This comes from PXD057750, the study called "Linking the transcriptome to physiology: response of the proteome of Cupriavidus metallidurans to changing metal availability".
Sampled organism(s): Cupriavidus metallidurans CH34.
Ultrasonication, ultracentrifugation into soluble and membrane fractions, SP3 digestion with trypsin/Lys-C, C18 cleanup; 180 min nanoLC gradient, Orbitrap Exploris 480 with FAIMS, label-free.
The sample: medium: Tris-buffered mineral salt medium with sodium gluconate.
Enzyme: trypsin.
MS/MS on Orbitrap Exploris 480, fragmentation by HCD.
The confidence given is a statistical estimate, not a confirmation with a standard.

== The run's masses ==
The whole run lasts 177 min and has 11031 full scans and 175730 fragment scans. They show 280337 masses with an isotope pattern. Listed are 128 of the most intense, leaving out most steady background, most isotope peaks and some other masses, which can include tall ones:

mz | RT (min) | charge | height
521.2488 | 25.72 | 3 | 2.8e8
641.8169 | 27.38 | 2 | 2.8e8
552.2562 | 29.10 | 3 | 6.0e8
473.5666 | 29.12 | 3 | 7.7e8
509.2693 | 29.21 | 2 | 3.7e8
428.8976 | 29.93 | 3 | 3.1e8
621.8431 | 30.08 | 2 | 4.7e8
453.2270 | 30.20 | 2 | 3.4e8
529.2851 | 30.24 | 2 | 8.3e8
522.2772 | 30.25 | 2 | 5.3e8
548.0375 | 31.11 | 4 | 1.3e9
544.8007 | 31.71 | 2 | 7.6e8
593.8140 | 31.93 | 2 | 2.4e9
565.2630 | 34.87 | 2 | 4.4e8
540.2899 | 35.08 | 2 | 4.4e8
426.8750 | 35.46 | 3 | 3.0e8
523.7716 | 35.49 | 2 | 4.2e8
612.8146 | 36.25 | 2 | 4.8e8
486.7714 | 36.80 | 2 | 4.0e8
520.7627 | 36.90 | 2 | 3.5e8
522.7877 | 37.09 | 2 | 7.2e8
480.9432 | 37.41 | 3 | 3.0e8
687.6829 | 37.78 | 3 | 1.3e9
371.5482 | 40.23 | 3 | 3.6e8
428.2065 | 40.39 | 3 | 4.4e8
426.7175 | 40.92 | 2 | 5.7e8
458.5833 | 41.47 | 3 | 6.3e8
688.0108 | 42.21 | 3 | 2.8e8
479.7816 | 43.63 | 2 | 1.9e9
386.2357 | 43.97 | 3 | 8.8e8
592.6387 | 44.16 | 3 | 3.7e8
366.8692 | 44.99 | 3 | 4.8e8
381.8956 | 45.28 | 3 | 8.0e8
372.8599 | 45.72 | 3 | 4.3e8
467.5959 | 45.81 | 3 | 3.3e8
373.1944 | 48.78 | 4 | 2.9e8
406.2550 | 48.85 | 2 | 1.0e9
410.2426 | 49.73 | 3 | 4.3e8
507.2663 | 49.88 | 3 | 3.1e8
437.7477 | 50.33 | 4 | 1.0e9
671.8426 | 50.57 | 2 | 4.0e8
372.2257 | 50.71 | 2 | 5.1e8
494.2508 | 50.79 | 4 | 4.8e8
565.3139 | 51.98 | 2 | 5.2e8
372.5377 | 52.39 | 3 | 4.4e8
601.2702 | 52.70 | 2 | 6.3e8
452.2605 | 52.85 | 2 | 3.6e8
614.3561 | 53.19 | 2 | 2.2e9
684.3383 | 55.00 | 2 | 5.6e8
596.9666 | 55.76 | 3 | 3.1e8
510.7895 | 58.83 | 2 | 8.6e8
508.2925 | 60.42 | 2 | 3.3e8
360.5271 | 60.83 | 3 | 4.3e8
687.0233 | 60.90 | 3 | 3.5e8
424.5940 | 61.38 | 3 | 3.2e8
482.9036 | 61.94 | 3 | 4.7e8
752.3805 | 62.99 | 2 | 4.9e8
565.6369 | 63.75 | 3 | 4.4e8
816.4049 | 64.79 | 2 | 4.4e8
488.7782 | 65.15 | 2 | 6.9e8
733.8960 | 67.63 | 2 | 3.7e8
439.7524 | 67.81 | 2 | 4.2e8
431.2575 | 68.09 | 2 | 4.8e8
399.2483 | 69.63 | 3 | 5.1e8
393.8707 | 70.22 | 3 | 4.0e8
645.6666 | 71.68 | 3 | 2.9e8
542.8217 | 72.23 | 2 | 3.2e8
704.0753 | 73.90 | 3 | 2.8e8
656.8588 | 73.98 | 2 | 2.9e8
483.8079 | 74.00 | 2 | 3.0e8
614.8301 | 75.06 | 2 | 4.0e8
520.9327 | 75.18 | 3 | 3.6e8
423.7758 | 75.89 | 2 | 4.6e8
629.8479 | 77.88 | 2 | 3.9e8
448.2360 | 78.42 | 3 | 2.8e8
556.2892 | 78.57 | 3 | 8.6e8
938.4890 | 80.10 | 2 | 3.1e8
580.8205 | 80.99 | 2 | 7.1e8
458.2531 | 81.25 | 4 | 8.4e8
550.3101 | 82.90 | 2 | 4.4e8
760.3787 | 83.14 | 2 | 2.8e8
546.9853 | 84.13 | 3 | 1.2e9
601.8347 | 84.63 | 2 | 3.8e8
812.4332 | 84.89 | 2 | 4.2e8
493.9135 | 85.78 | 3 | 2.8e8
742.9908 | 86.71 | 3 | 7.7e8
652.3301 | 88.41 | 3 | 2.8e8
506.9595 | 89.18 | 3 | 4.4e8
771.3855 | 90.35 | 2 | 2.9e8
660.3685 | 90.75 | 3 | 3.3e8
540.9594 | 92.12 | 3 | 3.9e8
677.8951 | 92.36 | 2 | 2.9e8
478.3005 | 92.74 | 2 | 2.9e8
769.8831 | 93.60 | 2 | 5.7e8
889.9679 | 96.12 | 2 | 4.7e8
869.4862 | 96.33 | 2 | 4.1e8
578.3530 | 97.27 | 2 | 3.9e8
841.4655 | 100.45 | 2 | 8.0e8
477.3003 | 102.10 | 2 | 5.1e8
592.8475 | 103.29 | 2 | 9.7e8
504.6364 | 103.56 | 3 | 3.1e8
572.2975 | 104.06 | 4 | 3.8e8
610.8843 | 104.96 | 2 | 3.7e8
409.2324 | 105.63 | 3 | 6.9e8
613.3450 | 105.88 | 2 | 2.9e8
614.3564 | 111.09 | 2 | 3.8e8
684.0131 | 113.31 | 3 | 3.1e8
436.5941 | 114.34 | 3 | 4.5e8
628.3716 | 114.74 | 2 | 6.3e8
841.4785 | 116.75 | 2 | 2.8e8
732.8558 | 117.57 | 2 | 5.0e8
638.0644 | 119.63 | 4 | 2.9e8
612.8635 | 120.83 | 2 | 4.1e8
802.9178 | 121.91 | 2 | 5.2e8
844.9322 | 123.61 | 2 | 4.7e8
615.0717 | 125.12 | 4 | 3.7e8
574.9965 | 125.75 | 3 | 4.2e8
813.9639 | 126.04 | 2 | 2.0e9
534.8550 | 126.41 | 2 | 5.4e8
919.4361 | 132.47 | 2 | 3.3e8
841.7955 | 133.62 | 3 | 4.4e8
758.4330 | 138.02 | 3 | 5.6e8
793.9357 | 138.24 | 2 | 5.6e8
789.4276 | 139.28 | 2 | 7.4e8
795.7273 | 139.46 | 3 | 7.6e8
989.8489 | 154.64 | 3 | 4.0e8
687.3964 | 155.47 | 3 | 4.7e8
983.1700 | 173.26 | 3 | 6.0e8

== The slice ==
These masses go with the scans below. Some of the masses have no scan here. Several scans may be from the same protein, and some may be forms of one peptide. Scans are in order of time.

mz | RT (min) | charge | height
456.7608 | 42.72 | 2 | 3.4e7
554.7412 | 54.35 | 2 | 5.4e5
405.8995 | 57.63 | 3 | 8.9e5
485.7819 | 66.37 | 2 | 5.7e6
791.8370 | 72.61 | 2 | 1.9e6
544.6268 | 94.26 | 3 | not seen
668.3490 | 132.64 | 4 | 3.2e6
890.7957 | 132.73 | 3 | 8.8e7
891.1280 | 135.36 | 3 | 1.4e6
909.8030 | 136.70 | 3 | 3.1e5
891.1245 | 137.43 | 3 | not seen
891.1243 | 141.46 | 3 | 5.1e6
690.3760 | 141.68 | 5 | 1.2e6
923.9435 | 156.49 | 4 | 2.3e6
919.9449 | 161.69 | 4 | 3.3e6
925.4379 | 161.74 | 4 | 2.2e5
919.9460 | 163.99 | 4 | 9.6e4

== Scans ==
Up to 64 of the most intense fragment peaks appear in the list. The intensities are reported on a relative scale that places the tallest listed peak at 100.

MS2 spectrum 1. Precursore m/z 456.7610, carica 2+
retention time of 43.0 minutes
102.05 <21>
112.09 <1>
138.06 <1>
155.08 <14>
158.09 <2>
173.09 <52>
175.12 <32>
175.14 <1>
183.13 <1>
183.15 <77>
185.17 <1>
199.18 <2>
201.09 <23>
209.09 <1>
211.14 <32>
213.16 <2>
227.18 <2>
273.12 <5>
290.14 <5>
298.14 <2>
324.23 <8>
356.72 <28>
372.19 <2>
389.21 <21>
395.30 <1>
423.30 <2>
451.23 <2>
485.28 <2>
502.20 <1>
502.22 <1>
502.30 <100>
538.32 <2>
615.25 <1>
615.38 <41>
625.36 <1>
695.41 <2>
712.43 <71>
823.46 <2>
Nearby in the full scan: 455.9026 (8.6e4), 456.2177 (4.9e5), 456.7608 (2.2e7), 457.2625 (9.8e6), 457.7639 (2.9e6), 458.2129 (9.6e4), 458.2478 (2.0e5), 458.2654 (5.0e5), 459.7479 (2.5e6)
Interpreted peaks:
102.05: immonium E
112.09: immonium R-NH3
158.09: y1-NH3
173.09: a2
175.12: y1
183.15: int PI-CO
185.17: int LV-CO
199.18: int IL-CO
201.09: b2
211.14: int PI
213.16: int LV
227.18: int IL
273.12: y2-NH3
290.14: y2
298.14: b3
324.23: int PIL
356.72: y6++
372.19: y3-NH3
389.21: y3
423.30: int PILV
485.28: y4-NH3
502.30: y4
538.32: int PILVD
615.38: y5
695.41: y6-NH3
712.43: y6
823.46: y7-H2O
Call: AEPILVDR
P(correct): 0.99
Alternative assignments: none close
Source protein: Thioredoxin reductase (trxB, Q1LQK6)

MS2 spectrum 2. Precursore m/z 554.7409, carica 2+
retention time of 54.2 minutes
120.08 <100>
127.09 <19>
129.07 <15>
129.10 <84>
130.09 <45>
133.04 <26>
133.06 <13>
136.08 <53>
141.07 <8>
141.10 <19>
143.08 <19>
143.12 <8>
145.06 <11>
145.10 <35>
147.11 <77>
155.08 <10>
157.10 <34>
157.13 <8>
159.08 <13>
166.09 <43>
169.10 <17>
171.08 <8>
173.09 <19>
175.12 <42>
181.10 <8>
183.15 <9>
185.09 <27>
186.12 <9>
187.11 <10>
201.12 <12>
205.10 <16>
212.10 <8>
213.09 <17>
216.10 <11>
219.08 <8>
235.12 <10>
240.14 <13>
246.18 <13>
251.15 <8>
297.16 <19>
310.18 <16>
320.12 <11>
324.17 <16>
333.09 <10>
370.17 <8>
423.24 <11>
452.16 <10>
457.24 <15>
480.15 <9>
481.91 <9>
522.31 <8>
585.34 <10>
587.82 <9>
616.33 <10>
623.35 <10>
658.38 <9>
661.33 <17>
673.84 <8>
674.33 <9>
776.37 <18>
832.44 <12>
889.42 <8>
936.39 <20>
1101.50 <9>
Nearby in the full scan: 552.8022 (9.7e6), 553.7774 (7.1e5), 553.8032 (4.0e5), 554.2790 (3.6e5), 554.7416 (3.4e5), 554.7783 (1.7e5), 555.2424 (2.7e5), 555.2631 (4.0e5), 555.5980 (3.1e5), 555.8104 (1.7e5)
Interpreted peaks:
120.08: immonium F
129.10: y1-H2O
130.09: y1-NH3
133.04: immonium C(cam)
136.08: immonium Y
145.10: a2
147.11: y1
155.08: b2-H2O
173.09: b2
310.18: y2
320.12: int DGF
333.09: int C(cam)DG
457.24: y3
661.33: y5
776.37: y6
936.39: y7
Call: ATC(cam)DGFFYK
P(correct): 0.99
Alternative assignments: none close
Source protein: Thioredoxin reductase (trxB, Q1LQK6)

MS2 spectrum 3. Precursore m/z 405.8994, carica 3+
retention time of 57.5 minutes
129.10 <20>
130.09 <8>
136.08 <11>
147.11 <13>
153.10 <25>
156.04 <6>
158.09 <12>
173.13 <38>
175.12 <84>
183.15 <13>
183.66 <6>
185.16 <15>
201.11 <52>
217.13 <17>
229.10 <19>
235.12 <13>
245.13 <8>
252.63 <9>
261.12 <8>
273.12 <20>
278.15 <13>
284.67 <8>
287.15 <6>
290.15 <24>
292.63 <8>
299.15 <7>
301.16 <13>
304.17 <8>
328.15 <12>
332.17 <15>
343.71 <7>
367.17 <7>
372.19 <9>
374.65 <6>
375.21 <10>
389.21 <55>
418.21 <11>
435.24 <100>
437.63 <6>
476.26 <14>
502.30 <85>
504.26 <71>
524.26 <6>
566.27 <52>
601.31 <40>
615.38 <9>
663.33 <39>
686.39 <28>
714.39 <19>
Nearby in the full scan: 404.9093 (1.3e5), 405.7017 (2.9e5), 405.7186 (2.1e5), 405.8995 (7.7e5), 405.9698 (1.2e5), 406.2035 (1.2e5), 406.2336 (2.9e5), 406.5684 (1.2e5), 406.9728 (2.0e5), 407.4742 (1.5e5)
Compared with scan 1, this peptide measures about 303.17 Da heavier. The peaks in common include scan 1's y1, y2, y3, y4 and y5. Moved by the same mass: that scan's b2 to 504.26 (b4 here), b3 to 601.31 (b5 here).
Interpreted peaks:
158.09: y1-NH3
175.12: y1
252.63: b4++
273.12: y2-NH3
287.15: b2-NH3
290.15: y2
301.16: b5++
304.17: b2
372.19: y3-NH3
375.21: b3
389.21: y3
476.26: a4
502.30: y4
504.26: b4
601.31: b5
615.38: y5
714.39: b6
Call: FRAEPILVDR
P(correct): 0.99
Alternative assignments: none close
Source protein: Thioredoxin reductase (trxB, Q1LQK6)

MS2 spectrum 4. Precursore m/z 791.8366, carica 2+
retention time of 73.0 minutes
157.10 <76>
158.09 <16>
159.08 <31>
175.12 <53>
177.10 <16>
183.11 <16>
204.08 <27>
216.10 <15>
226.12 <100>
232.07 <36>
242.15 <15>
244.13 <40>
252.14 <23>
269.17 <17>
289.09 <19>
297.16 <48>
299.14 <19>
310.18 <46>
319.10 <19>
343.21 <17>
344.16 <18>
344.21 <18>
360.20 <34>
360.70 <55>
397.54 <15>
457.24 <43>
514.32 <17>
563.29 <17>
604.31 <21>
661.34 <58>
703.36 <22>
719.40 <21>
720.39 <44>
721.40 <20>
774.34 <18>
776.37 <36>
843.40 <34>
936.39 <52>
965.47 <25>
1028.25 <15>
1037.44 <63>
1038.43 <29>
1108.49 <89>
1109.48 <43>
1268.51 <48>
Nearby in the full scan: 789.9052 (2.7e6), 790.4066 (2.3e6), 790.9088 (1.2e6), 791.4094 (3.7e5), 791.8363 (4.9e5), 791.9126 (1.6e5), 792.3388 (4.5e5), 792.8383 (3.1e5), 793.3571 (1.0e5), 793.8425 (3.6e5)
Relative to scan 2, this peptide measures about 474.19 Da heavier. Shared peaks include that scan's y2, y3, y5, y6 and y7.
Interpreted peaks:
157.10: b2
159.08: int SA
204.08: int AC(cam)-CO
226.12: b3-H2O
232.07: int AC(cam)
244.13: b3
297.16: b4-H2O
310.18: y2
319.10: int SAC(cam)
457.24: y3
604.31: y4
661.34: y5
776.37: y6
936.39: y7
1037.44: y8
1108.49: y9
1268.51: y10
Call: GVSAC(cam)ATC(cam)DGFFYK
P(correct): 0.99
Alternative assignments: none close
Source protein: Thioredoxin reductase (trxB, Q1LQK6)

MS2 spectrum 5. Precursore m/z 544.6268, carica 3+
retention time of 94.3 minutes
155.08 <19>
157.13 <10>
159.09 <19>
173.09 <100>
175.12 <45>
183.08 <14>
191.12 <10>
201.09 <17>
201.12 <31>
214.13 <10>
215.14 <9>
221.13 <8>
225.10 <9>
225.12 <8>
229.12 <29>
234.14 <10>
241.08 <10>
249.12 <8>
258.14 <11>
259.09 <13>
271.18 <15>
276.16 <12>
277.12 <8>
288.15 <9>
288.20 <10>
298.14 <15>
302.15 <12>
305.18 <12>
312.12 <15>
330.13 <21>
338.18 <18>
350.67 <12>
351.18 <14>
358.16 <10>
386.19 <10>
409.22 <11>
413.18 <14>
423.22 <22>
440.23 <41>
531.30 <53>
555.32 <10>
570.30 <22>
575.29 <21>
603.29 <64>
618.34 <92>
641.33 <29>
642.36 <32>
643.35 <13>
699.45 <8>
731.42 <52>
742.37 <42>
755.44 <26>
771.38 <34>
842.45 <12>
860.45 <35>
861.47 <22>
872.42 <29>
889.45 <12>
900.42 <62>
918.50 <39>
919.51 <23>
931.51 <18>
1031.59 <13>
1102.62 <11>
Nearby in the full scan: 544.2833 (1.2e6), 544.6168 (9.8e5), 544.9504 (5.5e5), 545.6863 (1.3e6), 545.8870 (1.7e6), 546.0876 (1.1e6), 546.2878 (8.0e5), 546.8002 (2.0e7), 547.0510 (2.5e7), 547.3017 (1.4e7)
Interpreted peaks:
155.08: b2-H2O
173.09: b2
201.12: y4-NH3++
234.14: y2
305.18: y3
338.18: int LSH
358.16: int VEE
409.22: int SHIA
555.32: y5
642.36: y6
755.44: y7
918.50: y8
1031.59: y9
1102.62: y10
Call: TAVEEALYLSHIASK
P(correct): 0.99
Alternative assignments: none close
Source protein: Thioredoxin reductase (trxB, Q1LQK6)

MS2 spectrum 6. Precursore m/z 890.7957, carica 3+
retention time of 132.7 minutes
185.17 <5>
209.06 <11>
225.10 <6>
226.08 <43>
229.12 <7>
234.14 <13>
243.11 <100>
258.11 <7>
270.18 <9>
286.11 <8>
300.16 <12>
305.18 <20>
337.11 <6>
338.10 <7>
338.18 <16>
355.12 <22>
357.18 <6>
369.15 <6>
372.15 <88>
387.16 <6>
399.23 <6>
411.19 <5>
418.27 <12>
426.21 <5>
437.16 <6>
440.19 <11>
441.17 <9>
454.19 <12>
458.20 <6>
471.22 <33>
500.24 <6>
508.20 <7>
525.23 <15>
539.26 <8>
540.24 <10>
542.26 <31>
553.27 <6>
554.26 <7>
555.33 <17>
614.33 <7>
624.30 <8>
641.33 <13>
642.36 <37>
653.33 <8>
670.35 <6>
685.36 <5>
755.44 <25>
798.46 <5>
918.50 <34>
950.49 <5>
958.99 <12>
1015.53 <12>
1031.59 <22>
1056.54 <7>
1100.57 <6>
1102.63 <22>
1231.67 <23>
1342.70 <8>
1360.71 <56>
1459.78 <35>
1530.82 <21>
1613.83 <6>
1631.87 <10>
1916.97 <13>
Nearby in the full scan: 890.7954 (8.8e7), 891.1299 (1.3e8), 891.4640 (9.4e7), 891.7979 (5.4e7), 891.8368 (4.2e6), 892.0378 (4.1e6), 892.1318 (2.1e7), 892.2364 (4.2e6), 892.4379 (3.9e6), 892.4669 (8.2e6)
Compared with scan 5, the neutral mass is about 1038.51 Da heavier. Shared peaks include that scan's y2, y3, y5, y6, y7, y8, y9 and y10.
Interpreted peaks:
225.10: b2-H2O
226.08: b2-NH3
229.12: int EV
234.14: y2
243.11: b2
258.11: int QE
270.18: int VAV
286.11: int GGGN
300.16: int EVA
305.18: y3
338.18: int LSH
355.12: b3-NH3
372.15: b3
399.23: int EVAV
418.27: y4
454.19: b4-NH3
471.22: b4
525.23: b5-NH3
542.26: b5
555.33: y5
624.30: b6-NH3
641.33: b6
642.36: y6
755.44: y7
918.50: y8
958.99: y19++
1015.53: y20++
1031.59: y9
1100.57: y22++
1102.63: y10
1231.67: y11
1342.70: y12-H2O
1360.71: y12
1459.78: y13
1530.82: y14
1631.87: y15
1916.97: y19
Call: NQEVAVIGGGNTAVEEALYLSHIASK
P(correct): 0.99
Alternative assignments: none close
Source protein: Thioredoxin reductase (trxB, Q1LQK6)

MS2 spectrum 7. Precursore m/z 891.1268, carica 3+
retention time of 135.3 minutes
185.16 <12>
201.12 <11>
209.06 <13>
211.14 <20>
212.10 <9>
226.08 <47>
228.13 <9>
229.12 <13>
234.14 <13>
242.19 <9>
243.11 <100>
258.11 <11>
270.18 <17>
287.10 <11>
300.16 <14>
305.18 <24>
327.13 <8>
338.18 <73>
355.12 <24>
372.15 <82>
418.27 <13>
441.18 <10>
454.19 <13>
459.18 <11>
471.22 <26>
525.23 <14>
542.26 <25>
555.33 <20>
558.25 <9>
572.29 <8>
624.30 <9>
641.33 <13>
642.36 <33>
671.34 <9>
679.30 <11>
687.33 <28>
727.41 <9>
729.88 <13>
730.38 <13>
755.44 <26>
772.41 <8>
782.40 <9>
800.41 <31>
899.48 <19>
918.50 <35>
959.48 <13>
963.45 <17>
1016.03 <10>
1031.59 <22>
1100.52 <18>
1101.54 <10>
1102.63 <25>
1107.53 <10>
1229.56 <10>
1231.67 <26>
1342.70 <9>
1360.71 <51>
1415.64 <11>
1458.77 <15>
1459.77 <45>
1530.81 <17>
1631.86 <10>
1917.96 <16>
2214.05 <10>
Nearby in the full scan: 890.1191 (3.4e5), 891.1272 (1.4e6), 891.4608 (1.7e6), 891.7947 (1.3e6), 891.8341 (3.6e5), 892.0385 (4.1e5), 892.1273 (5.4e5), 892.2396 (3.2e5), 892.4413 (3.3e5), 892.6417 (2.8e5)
Compared with scan 6, this peptide measures about 0.99 Da heavier. The peaks in common include scan 6's y8, y9, y10, y11, y12, y13, y14 and y15. Moved by the same mass, divided by the ion's charge: that scan's y19 to 1917.96, y19++ to 959.48, y20++ to 1016.03.
Interpreted peaks:
201.12: y4-NH3++
226.08: b2-NH3
228.13: int IGG
229.12: int EV
234.14: y2
243.11: b2
258.11: int QE
270.18: int VAV
287.10: int GGGN(deam)
300.16: int EVA
305.18: y3
338.18: int LSH
355.12: b3-NH3
372.15: b3
418.27: y4
454.19: b4-NH3
471.22: b4
525.23: b5-NH3
542.26: b5
555.33: y5
624.30: b6-NH3
641.33: b6
642.36: y6
755.44: y7
918.50: y8
959.48: y19++
1016.03: y20++
1031.59: y9
1102.63: y10
1231.67: y11
1342.70: y12-H2O
1360.71: y12
1459.77: y13
1530.81: y14
1631.86: y15
1917.96: y19
Call: NQEVAVIGGGN(deam)TAVEEALYLSHIASK
P(correct): 0.90
Alternative assignments: none close
Source protein: Thioredoxin reductase (trxB, Q1LQK6)

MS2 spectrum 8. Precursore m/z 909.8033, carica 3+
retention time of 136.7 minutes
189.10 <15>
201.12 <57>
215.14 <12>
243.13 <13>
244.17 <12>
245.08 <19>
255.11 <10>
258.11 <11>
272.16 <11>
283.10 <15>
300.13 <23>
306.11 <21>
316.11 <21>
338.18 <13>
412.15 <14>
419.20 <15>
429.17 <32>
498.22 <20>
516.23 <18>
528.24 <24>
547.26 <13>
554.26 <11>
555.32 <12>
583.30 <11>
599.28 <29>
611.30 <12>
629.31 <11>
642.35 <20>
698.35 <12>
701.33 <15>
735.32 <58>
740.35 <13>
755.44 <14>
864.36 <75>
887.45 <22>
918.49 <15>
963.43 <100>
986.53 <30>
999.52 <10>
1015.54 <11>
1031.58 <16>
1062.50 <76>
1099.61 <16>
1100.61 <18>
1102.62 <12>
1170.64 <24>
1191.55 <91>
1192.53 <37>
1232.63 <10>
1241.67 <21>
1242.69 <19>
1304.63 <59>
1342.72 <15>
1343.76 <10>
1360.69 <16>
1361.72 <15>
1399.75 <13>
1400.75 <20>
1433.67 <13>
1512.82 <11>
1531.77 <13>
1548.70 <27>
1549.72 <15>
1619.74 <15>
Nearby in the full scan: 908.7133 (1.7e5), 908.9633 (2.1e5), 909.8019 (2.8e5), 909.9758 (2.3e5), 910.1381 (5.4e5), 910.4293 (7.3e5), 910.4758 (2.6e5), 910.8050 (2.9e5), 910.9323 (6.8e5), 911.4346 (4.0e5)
Interpreted peaks:
201.12: y4-NH3++
283.10: b2-NH3
300.13: b2
338.18: int LSH
412.15: b3-NH3
429.17: b3
528.24: b4
555.32: y5
599.28: b5
642.35: y6
698.35: b6
755.44: y7
918.49: y8
1015.54: y20++
1031.58: y9
1102.62: y10
1342.72: y12-H2O
1360.69: y12
1512.82: y14-H2O
Call: (cam)-NQEVAVIGGGNTAVEEALYLSHIASK
P(correct): 0.35
Alternative assignments: something else (confidence 0.65)
Source protein: Thioredoxin reductase (trxB, Q1LQK6), if the peptide is right

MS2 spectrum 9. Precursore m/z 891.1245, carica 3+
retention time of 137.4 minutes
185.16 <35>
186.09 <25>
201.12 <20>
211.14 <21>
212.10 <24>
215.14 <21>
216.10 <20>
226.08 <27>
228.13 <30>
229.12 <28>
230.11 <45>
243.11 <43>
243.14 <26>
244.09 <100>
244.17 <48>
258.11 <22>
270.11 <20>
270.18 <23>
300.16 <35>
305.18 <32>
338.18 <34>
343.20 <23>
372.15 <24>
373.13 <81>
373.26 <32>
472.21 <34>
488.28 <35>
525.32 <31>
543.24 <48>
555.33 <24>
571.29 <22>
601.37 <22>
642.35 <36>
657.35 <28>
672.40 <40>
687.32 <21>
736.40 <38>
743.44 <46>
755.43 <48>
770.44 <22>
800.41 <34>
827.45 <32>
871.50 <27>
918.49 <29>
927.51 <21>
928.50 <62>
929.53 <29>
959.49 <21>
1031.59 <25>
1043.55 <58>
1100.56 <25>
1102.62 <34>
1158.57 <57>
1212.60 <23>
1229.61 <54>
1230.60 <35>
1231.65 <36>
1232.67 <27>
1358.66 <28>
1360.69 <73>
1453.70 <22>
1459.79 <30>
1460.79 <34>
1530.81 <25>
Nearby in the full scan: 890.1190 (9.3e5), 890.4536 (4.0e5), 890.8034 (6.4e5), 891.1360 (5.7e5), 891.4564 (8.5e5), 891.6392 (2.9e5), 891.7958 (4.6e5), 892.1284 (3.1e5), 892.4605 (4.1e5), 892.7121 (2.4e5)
Same precursor as scan 7, but 2 min later. A modification may sit on another residue here, which would move the fragments between the two sites. The peaks in common include that scan's y7, y8, y9, y10, y11, y12, y13 and y14.
Interpreted peaks:
201.12: y4-NH3++
216.10: a2
226.08: b2-H2O
228.13: int IGG
244.09: b2
270.18: int VAV
300.16: int EVA
305.18: y3
338.18: int LSH
373.13: b3
472.21: b4
543.24: b5
555.33: y5
642.35: y6
755.43: y7
918.49: y8
1031.59: y9
1102.62: y10
1212.60: b13
1231.65: y11
1360.69: y12
1459.79: y13
1460.79: y13 M+1
1530.81: y14
Call: N(deam)QEVAVIGGGNTAVEEALYLSHIASK
P(correct): 0.65
Alternative assignments: NQ(deam)EVAVIGGGNTAVEEALYLSHIASK (confidence 0.15); NQEVAVIGGGN(deam)TAVEEALYLSHIASK (confidence 0.05); something else (confidence 0.15)
Source protein: Thioredoxin reductase (trxB, Q1LQK6)

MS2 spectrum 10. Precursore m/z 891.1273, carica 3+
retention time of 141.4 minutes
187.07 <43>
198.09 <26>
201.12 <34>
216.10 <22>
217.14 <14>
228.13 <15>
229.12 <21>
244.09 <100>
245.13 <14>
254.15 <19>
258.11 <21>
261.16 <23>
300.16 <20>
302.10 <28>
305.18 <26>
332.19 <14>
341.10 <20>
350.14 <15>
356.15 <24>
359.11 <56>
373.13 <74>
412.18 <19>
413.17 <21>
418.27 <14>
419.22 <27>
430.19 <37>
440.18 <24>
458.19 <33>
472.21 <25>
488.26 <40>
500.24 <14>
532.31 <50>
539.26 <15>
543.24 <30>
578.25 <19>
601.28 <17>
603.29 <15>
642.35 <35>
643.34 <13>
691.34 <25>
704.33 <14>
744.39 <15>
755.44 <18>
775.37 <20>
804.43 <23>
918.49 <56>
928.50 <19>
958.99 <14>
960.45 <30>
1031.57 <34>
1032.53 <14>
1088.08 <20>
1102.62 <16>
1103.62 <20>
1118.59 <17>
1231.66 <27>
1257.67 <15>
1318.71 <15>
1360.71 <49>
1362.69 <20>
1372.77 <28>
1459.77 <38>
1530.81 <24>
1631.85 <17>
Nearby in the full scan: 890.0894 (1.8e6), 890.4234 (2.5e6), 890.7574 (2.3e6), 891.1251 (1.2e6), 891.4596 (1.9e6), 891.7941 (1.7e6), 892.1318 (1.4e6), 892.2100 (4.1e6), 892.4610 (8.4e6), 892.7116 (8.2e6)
Same precursor as scan 7, but 6 min later. A modification may sit on another residue here, which would move the fragments between the two sites. Shared peaks include scan 7's y8, y9, y10, y11, y12, y13, y14 and y15.
Interpreted peaks:
201.12: y4-NH3++
216.10: a2
228.13: int IGG
244.09: b2
305.18: y3
373.13: b3
418.27: y4
472.21: b4
543.24: b5
642.35: y6
755.44: y7
918.49: y8
958.99: y19++
1031.57: y9
1102.62: y10
1103.62: y10 M+1
1231.66: y11
1360.71: y12
1459.77: y13
1530.81: y14
1631.85: y15
Call: N(deam)QEVAVIGGGNTAVEEALYLSHIASK
P(correct): 0.70
Alternative assignments: NQ(deam)EVAVIGGGNTAVEEALYLSHIASK (confidence 0.30)
Source protein: Thioredoxin reductase (trxB, Q1LQK6)

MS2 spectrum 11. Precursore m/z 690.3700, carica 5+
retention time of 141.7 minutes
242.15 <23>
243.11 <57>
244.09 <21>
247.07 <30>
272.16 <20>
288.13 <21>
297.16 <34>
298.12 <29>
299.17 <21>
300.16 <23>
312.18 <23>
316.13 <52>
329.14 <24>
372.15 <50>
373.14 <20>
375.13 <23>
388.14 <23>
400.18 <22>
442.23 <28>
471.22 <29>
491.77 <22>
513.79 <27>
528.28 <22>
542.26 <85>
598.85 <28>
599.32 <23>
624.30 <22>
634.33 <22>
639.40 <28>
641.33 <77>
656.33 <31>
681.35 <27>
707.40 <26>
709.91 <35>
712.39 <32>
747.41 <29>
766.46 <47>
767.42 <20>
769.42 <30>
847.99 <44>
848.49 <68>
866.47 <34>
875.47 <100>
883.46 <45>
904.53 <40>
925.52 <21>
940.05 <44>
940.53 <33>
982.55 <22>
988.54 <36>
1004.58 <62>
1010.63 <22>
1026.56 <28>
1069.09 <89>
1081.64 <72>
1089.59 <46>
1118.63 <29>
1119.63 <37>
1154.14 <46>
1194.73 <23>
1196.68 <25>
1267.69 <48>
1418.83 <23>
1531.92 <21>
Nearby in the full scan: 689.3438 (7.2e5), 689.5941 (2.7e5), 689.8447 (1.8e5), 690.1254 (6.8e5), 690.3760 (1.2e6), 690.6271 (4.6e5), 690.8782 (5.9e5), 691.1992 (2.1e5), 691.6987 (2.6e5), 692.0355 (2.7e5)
Interpreted peaks:
243.11: b2
272.16: int TAV
300.16: int EVA
312.18: y2
372.15: b3
471.22: b4
542.26: b5
624.30: b6-NH3
639.40: y5
641.33: b6
848.49: y14++
940.53: y16++
Call: NQEVAVIGGGNTAVEEALYLSHIASK(cm)VTLIHR
P(correct): 0.35
Alternative assignments: something else (confidence 0.65)
Source protein: Thioredoxin reductase (trxB, Q1LQK6), if the peptide is right

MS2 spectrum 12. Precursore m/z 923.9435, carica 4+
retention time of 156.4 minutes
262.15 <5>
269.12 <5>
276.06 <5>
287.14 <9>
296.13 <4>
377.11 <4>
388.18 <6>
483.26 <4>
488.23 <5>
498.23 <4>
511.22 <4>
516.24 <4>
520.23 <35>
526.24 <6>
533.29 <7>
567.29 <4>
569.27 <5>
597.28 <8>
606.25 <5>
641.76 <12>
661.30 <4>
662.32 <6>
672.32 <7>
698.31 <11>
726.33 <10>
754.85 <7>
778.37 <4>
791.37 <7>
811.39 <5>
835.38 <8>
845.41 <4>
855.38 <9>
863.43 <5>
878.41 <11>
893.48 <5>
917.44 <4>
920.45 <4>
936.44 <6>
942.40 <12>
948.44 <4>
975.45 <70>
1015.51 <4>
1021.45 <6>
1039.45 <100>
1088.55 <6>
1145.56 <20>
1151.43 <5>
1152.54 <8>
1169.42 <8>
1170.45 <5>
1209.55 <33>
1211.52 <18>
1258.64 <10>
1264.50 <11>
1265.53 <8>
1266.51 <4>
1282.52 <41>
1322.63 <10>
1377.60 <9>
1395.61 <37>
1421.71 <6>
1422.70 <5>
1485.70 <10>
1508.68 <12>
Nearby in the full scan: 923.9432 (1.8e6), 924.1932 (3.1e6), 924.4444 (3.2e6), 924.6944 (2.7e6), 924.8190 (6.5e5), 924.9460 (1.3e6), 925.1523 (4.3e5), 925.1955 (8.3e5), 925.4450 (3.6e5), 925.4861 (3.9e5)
Interpreted peaks:
269.12: int SAQ-H2O
276.06: int C(cam)D
287.14: int SAQ
377.11: int TC(cam)D
511.22: y9-H2O++
520.23: y9++
526.24: y4
533.29: y5-CH4SO
597.28: y5
672.32: b7
726.33: y6
791.37: y7-CH4SO
835.38: b8
855.38: y7
936.44: b9
942.40: y8
975.45: y9-CH4SO
1021.45: y9-H2O
1039.45: y9
1145.56: y11-CH4SO
1152.54: y10
1209.55: y11
1258.64: y12-CH4SO
1264.50: b12-H2O
1282.52: b12
1322.63: y12
1377.60: b13-H2O
1395.61: b13
1421.71: y13-CH4SO
1485.70: y13
1508.68: b14
Call: LIGDSGEYTC(cam)DALIIATGASAQYLGLPSEEAFM(ox)GR
P(correct): 0.90
Alternative assignments: none close
Source protein: Thioredoxin reductase (trxB, Q1LQK6)

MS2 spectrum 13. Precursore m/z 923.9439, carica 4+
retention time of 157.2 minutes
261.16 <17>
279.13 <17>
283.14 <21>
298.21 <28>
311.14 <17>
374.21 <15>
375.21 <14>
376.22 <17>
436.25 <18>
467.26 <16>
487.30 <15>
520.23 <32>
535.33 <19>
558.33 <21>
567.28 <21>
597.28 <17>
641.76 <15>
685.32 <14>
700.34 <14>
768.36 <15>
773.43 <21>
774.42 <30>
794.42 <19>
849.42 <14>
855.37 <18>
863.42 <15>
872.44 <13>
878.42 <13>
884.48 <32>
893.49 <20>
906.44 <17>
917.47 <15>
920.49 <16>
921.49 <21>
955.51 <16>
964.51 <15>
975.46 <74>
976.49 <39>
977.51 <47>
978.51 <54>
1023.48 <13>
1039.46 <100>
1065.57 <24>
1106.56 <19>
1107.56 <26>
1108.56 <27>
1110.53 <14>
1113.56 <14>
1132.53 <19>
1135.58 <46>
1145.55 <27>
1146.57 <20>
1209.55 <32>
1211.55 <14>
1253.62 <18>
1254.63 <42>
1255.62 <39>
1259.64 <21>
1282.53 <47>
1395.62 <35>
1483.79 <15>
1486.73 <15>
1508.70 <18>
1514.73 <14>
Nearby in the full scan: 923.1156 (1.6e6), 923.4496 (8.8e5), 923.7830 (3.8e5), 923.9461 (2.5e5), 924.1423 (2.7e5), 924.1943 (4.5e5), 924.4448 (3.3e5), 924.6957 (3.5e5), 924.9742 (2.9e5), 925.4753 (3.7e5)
Same precursor as scan 12. Shared peaks include that scan's b12, b13, b14, y5, y7, y9, y9++ and y11.
Interpreted peaks:
520.23: y9++
597.28: y5
855.37: y7
975.46: y9-CH4SO
1039.46: y9
1209.55: y11
1282.53: b12
1395.62: b13
1508.70: b14
Call: LIGDSGEYTC(cam)DALIIATGASAQYLGLPSEEAFM(ox)GR
P(correct): 0.60
Alternative assignments: something else (confidence 0.40)
Source protein: Thioredoxin reductase (trxB, Q1LQK6), if the peptide is right

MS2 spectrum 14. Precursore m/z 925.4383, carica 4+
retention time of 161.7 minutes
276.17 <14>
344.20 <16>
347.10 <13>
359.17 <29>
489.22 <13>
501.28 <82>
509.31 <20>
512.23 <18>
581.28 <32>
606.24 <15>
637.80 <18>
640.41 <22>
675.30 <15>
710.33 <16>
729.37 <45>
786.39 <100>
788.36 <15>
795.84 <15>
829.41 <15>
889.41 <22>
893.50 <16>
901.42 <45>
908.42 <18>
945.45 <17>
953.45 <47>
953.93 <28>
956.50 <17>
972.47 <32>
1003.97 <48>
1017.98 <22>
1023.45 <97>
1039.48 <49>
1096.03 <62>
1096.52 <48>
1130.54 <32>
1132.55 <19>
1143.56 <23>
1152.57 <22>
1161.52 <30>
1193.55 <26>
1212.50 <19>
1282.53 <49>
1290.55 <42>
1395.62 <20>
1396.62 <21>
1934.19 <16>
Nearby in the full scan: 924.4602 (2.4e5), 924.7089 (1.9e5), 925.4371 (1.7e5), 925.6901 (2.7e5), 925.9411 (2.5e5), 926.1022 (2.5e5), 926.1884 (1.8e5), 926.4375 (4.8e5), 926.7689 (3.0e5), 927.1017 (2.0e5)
Interpreted peaks: no assignments
Call: unknown

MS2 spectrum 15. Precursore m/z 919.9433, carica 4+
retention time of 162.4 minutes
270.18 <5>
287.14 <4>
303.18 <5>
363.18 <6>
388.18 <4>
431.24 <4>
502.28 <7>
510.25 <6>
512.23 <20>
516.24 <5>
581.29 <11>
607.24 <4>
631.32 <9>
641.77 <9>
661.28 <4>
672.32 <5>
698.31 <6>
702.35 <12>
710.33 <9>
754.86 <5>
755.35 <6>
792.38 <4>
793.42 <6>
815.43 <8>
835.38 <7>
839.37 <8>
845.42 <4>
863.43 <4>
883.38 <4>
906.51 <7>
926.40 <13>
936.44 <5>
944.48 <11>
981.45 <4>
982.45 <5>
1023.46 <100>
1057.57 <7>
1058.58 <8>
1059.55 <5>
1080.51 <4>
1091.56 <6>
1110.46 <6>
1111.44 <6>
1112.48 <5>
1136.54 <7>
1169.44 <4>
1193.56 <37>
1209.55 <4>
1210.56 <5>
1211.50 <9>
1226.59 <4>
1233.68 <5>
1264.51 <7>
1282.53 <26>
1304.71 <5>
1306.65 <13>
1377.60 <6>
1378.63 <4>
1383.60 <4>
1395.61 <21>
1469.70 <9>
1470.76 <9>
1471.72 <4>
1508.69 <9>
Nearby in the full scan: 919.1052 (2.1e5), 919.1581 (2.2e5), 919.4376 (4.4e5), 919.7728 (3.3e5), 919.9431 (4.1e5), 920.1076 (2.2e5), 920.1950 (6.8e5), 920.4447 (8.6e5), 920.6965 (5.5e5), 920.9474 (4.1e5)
Against scan 12, this peptide measures about 16.00 Da lighter. The peaks in common include scan 12's b7, b8, b9, b12, b13 and b14. Shifted by that mass: scan 12's y4 to 510.25, y5 to 581.29, y6 to 710.33, y7 to 839.37, y8 to 926.40.
Interpreted peaks:
287.14: int SAQ
363.18: y3
510.25: y4
512.23: y9++
581.29: y5
661.28: int PSEEAF
672.32: b7
710.33: y6
835.38: b8
839.37: y7
926.40: y8
936.44: b9
1023.46: y9
1136.54: y10
1193.56: y11
1211.50: b11
1264.51: b12-H2O
1282.53: b12
1306.65: y12
1377.60: b13-H2O
1395.61: b13
1469.70: y13
1508.69: b14
Call: LIGDSGEYTC(cam)DALIIATGASAQYLGLPSEEAFMGR
P(correct): 0.99
Alternative assignments: none close
Source protein: Thioredoxin reductase (trxB, Q1LQK6)
Further peaks fit a co-eluting peptide: DPPFDM(ox)EYVTSTWLLELAEAQGAR/3 at m/z 919.10, with y3 303.18, y4 431.24, y5 502.28, y6 631.32, y7 702.35, y8 815.43, y9 944.48

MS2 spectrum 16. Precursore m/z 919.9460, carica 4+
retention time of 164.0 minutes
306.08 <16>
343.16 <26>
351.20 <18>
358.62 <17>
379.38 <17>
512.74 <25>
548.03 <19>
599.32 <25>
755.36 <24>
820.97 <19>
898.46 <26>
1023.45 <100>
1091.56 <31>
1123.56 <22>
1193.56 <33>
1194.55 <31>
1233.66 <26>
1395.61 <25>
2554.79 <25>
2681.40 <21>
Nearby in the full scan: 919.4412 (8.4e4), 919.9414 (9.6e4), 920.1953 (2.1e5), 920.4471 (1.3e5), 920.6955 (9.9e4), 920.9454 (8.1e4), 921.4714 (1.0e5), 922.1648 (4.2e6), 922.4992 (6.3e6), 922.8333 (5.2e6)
Same precursor as scan 15, but 2 min later. The peaks in common include that scan's b13, y9 and y11.
Interpreted peaks:
1023.45: y9
1193.56: y11
1233.66: y24++
1395.61: b13
Call: LIGDSGEYTC(cam)DALIIATGASAQYLGLPSEEAFMGR
P(correct): 0.60
Alternative assignments: something else (confidence 0.40)
Source protein: Thioredoxin reductase (trxB, Q1LQK6), if the peptide is right

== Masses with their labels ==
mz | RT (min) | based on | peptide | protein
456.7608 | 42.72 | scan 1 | AEPILVDR | trxB
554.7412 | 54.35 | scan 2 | ATC(cam)DGFFYK | trxB
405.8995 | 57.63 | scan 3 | FRAEPILVDR | trxB
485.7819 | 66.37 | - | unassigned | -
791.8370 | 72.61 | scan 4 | GVSAC(cam)ATC(cam)DGFFYK | trxB
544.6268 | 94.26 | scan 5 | TAVEEALYLSHIASK | trxB
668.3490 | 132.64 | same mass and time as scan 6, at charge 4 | NQEVAVIGGGNTAVEEALYLSHIASK | trxB
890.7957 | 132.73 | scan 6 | NQEVAVIGGGNTAVEEALYLSHIASK | trxB
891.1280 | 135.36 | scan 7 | NQEVAVIGGGN(deam)TAVEEALYLSHIASK | trxB
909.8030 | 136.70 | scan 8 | (cam)-NQEVAVIGGGNTAVEEALYLSHIASK (only a guess) | trxB, if the peptide is right
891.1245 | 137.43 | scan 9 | N(deam)QEVAVIGGGNTAVEEALYLSHIASK (site uncertain) | trxB
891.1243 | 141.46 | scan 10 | N(deam)QEVAVIGGGNTAVEEALYLSHIASK (site uncertain) | trxB
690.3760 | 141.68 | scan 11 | NQEVAVIGGGNTAVEEALYLSHIASK(cm)VTLIHR (only a guess) | trxB, if the peptide is right
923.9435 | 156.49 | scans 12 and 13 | LIGDSGEYTC(cam)DALIIATGASAQYLGLPSEEAFM(ox)GR | trxB
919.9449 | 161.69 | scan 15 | LIGDSGEYTC(cam)DALIIATGASAQYLGLPSEEAFMGR | trxB
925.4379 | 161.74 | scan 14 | unassigned | -
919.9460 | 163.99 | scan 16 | LIGDSGEYTC(cam)DALIIATGASAQYLGLPSEEAFMGR (uncertain) | trxB, if the peptide is right

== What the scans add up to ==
- Scans 1, 2, 3, 4, 5, 6, 7, 9, 10, 12 and 15: 7 peptides of Thioredoxin reductase (trxB, Q1LQK6). These scans cover residues 96-170 and 180-189 of its 317 residues. Scans 8, 11, 13 and 16 may belong here too.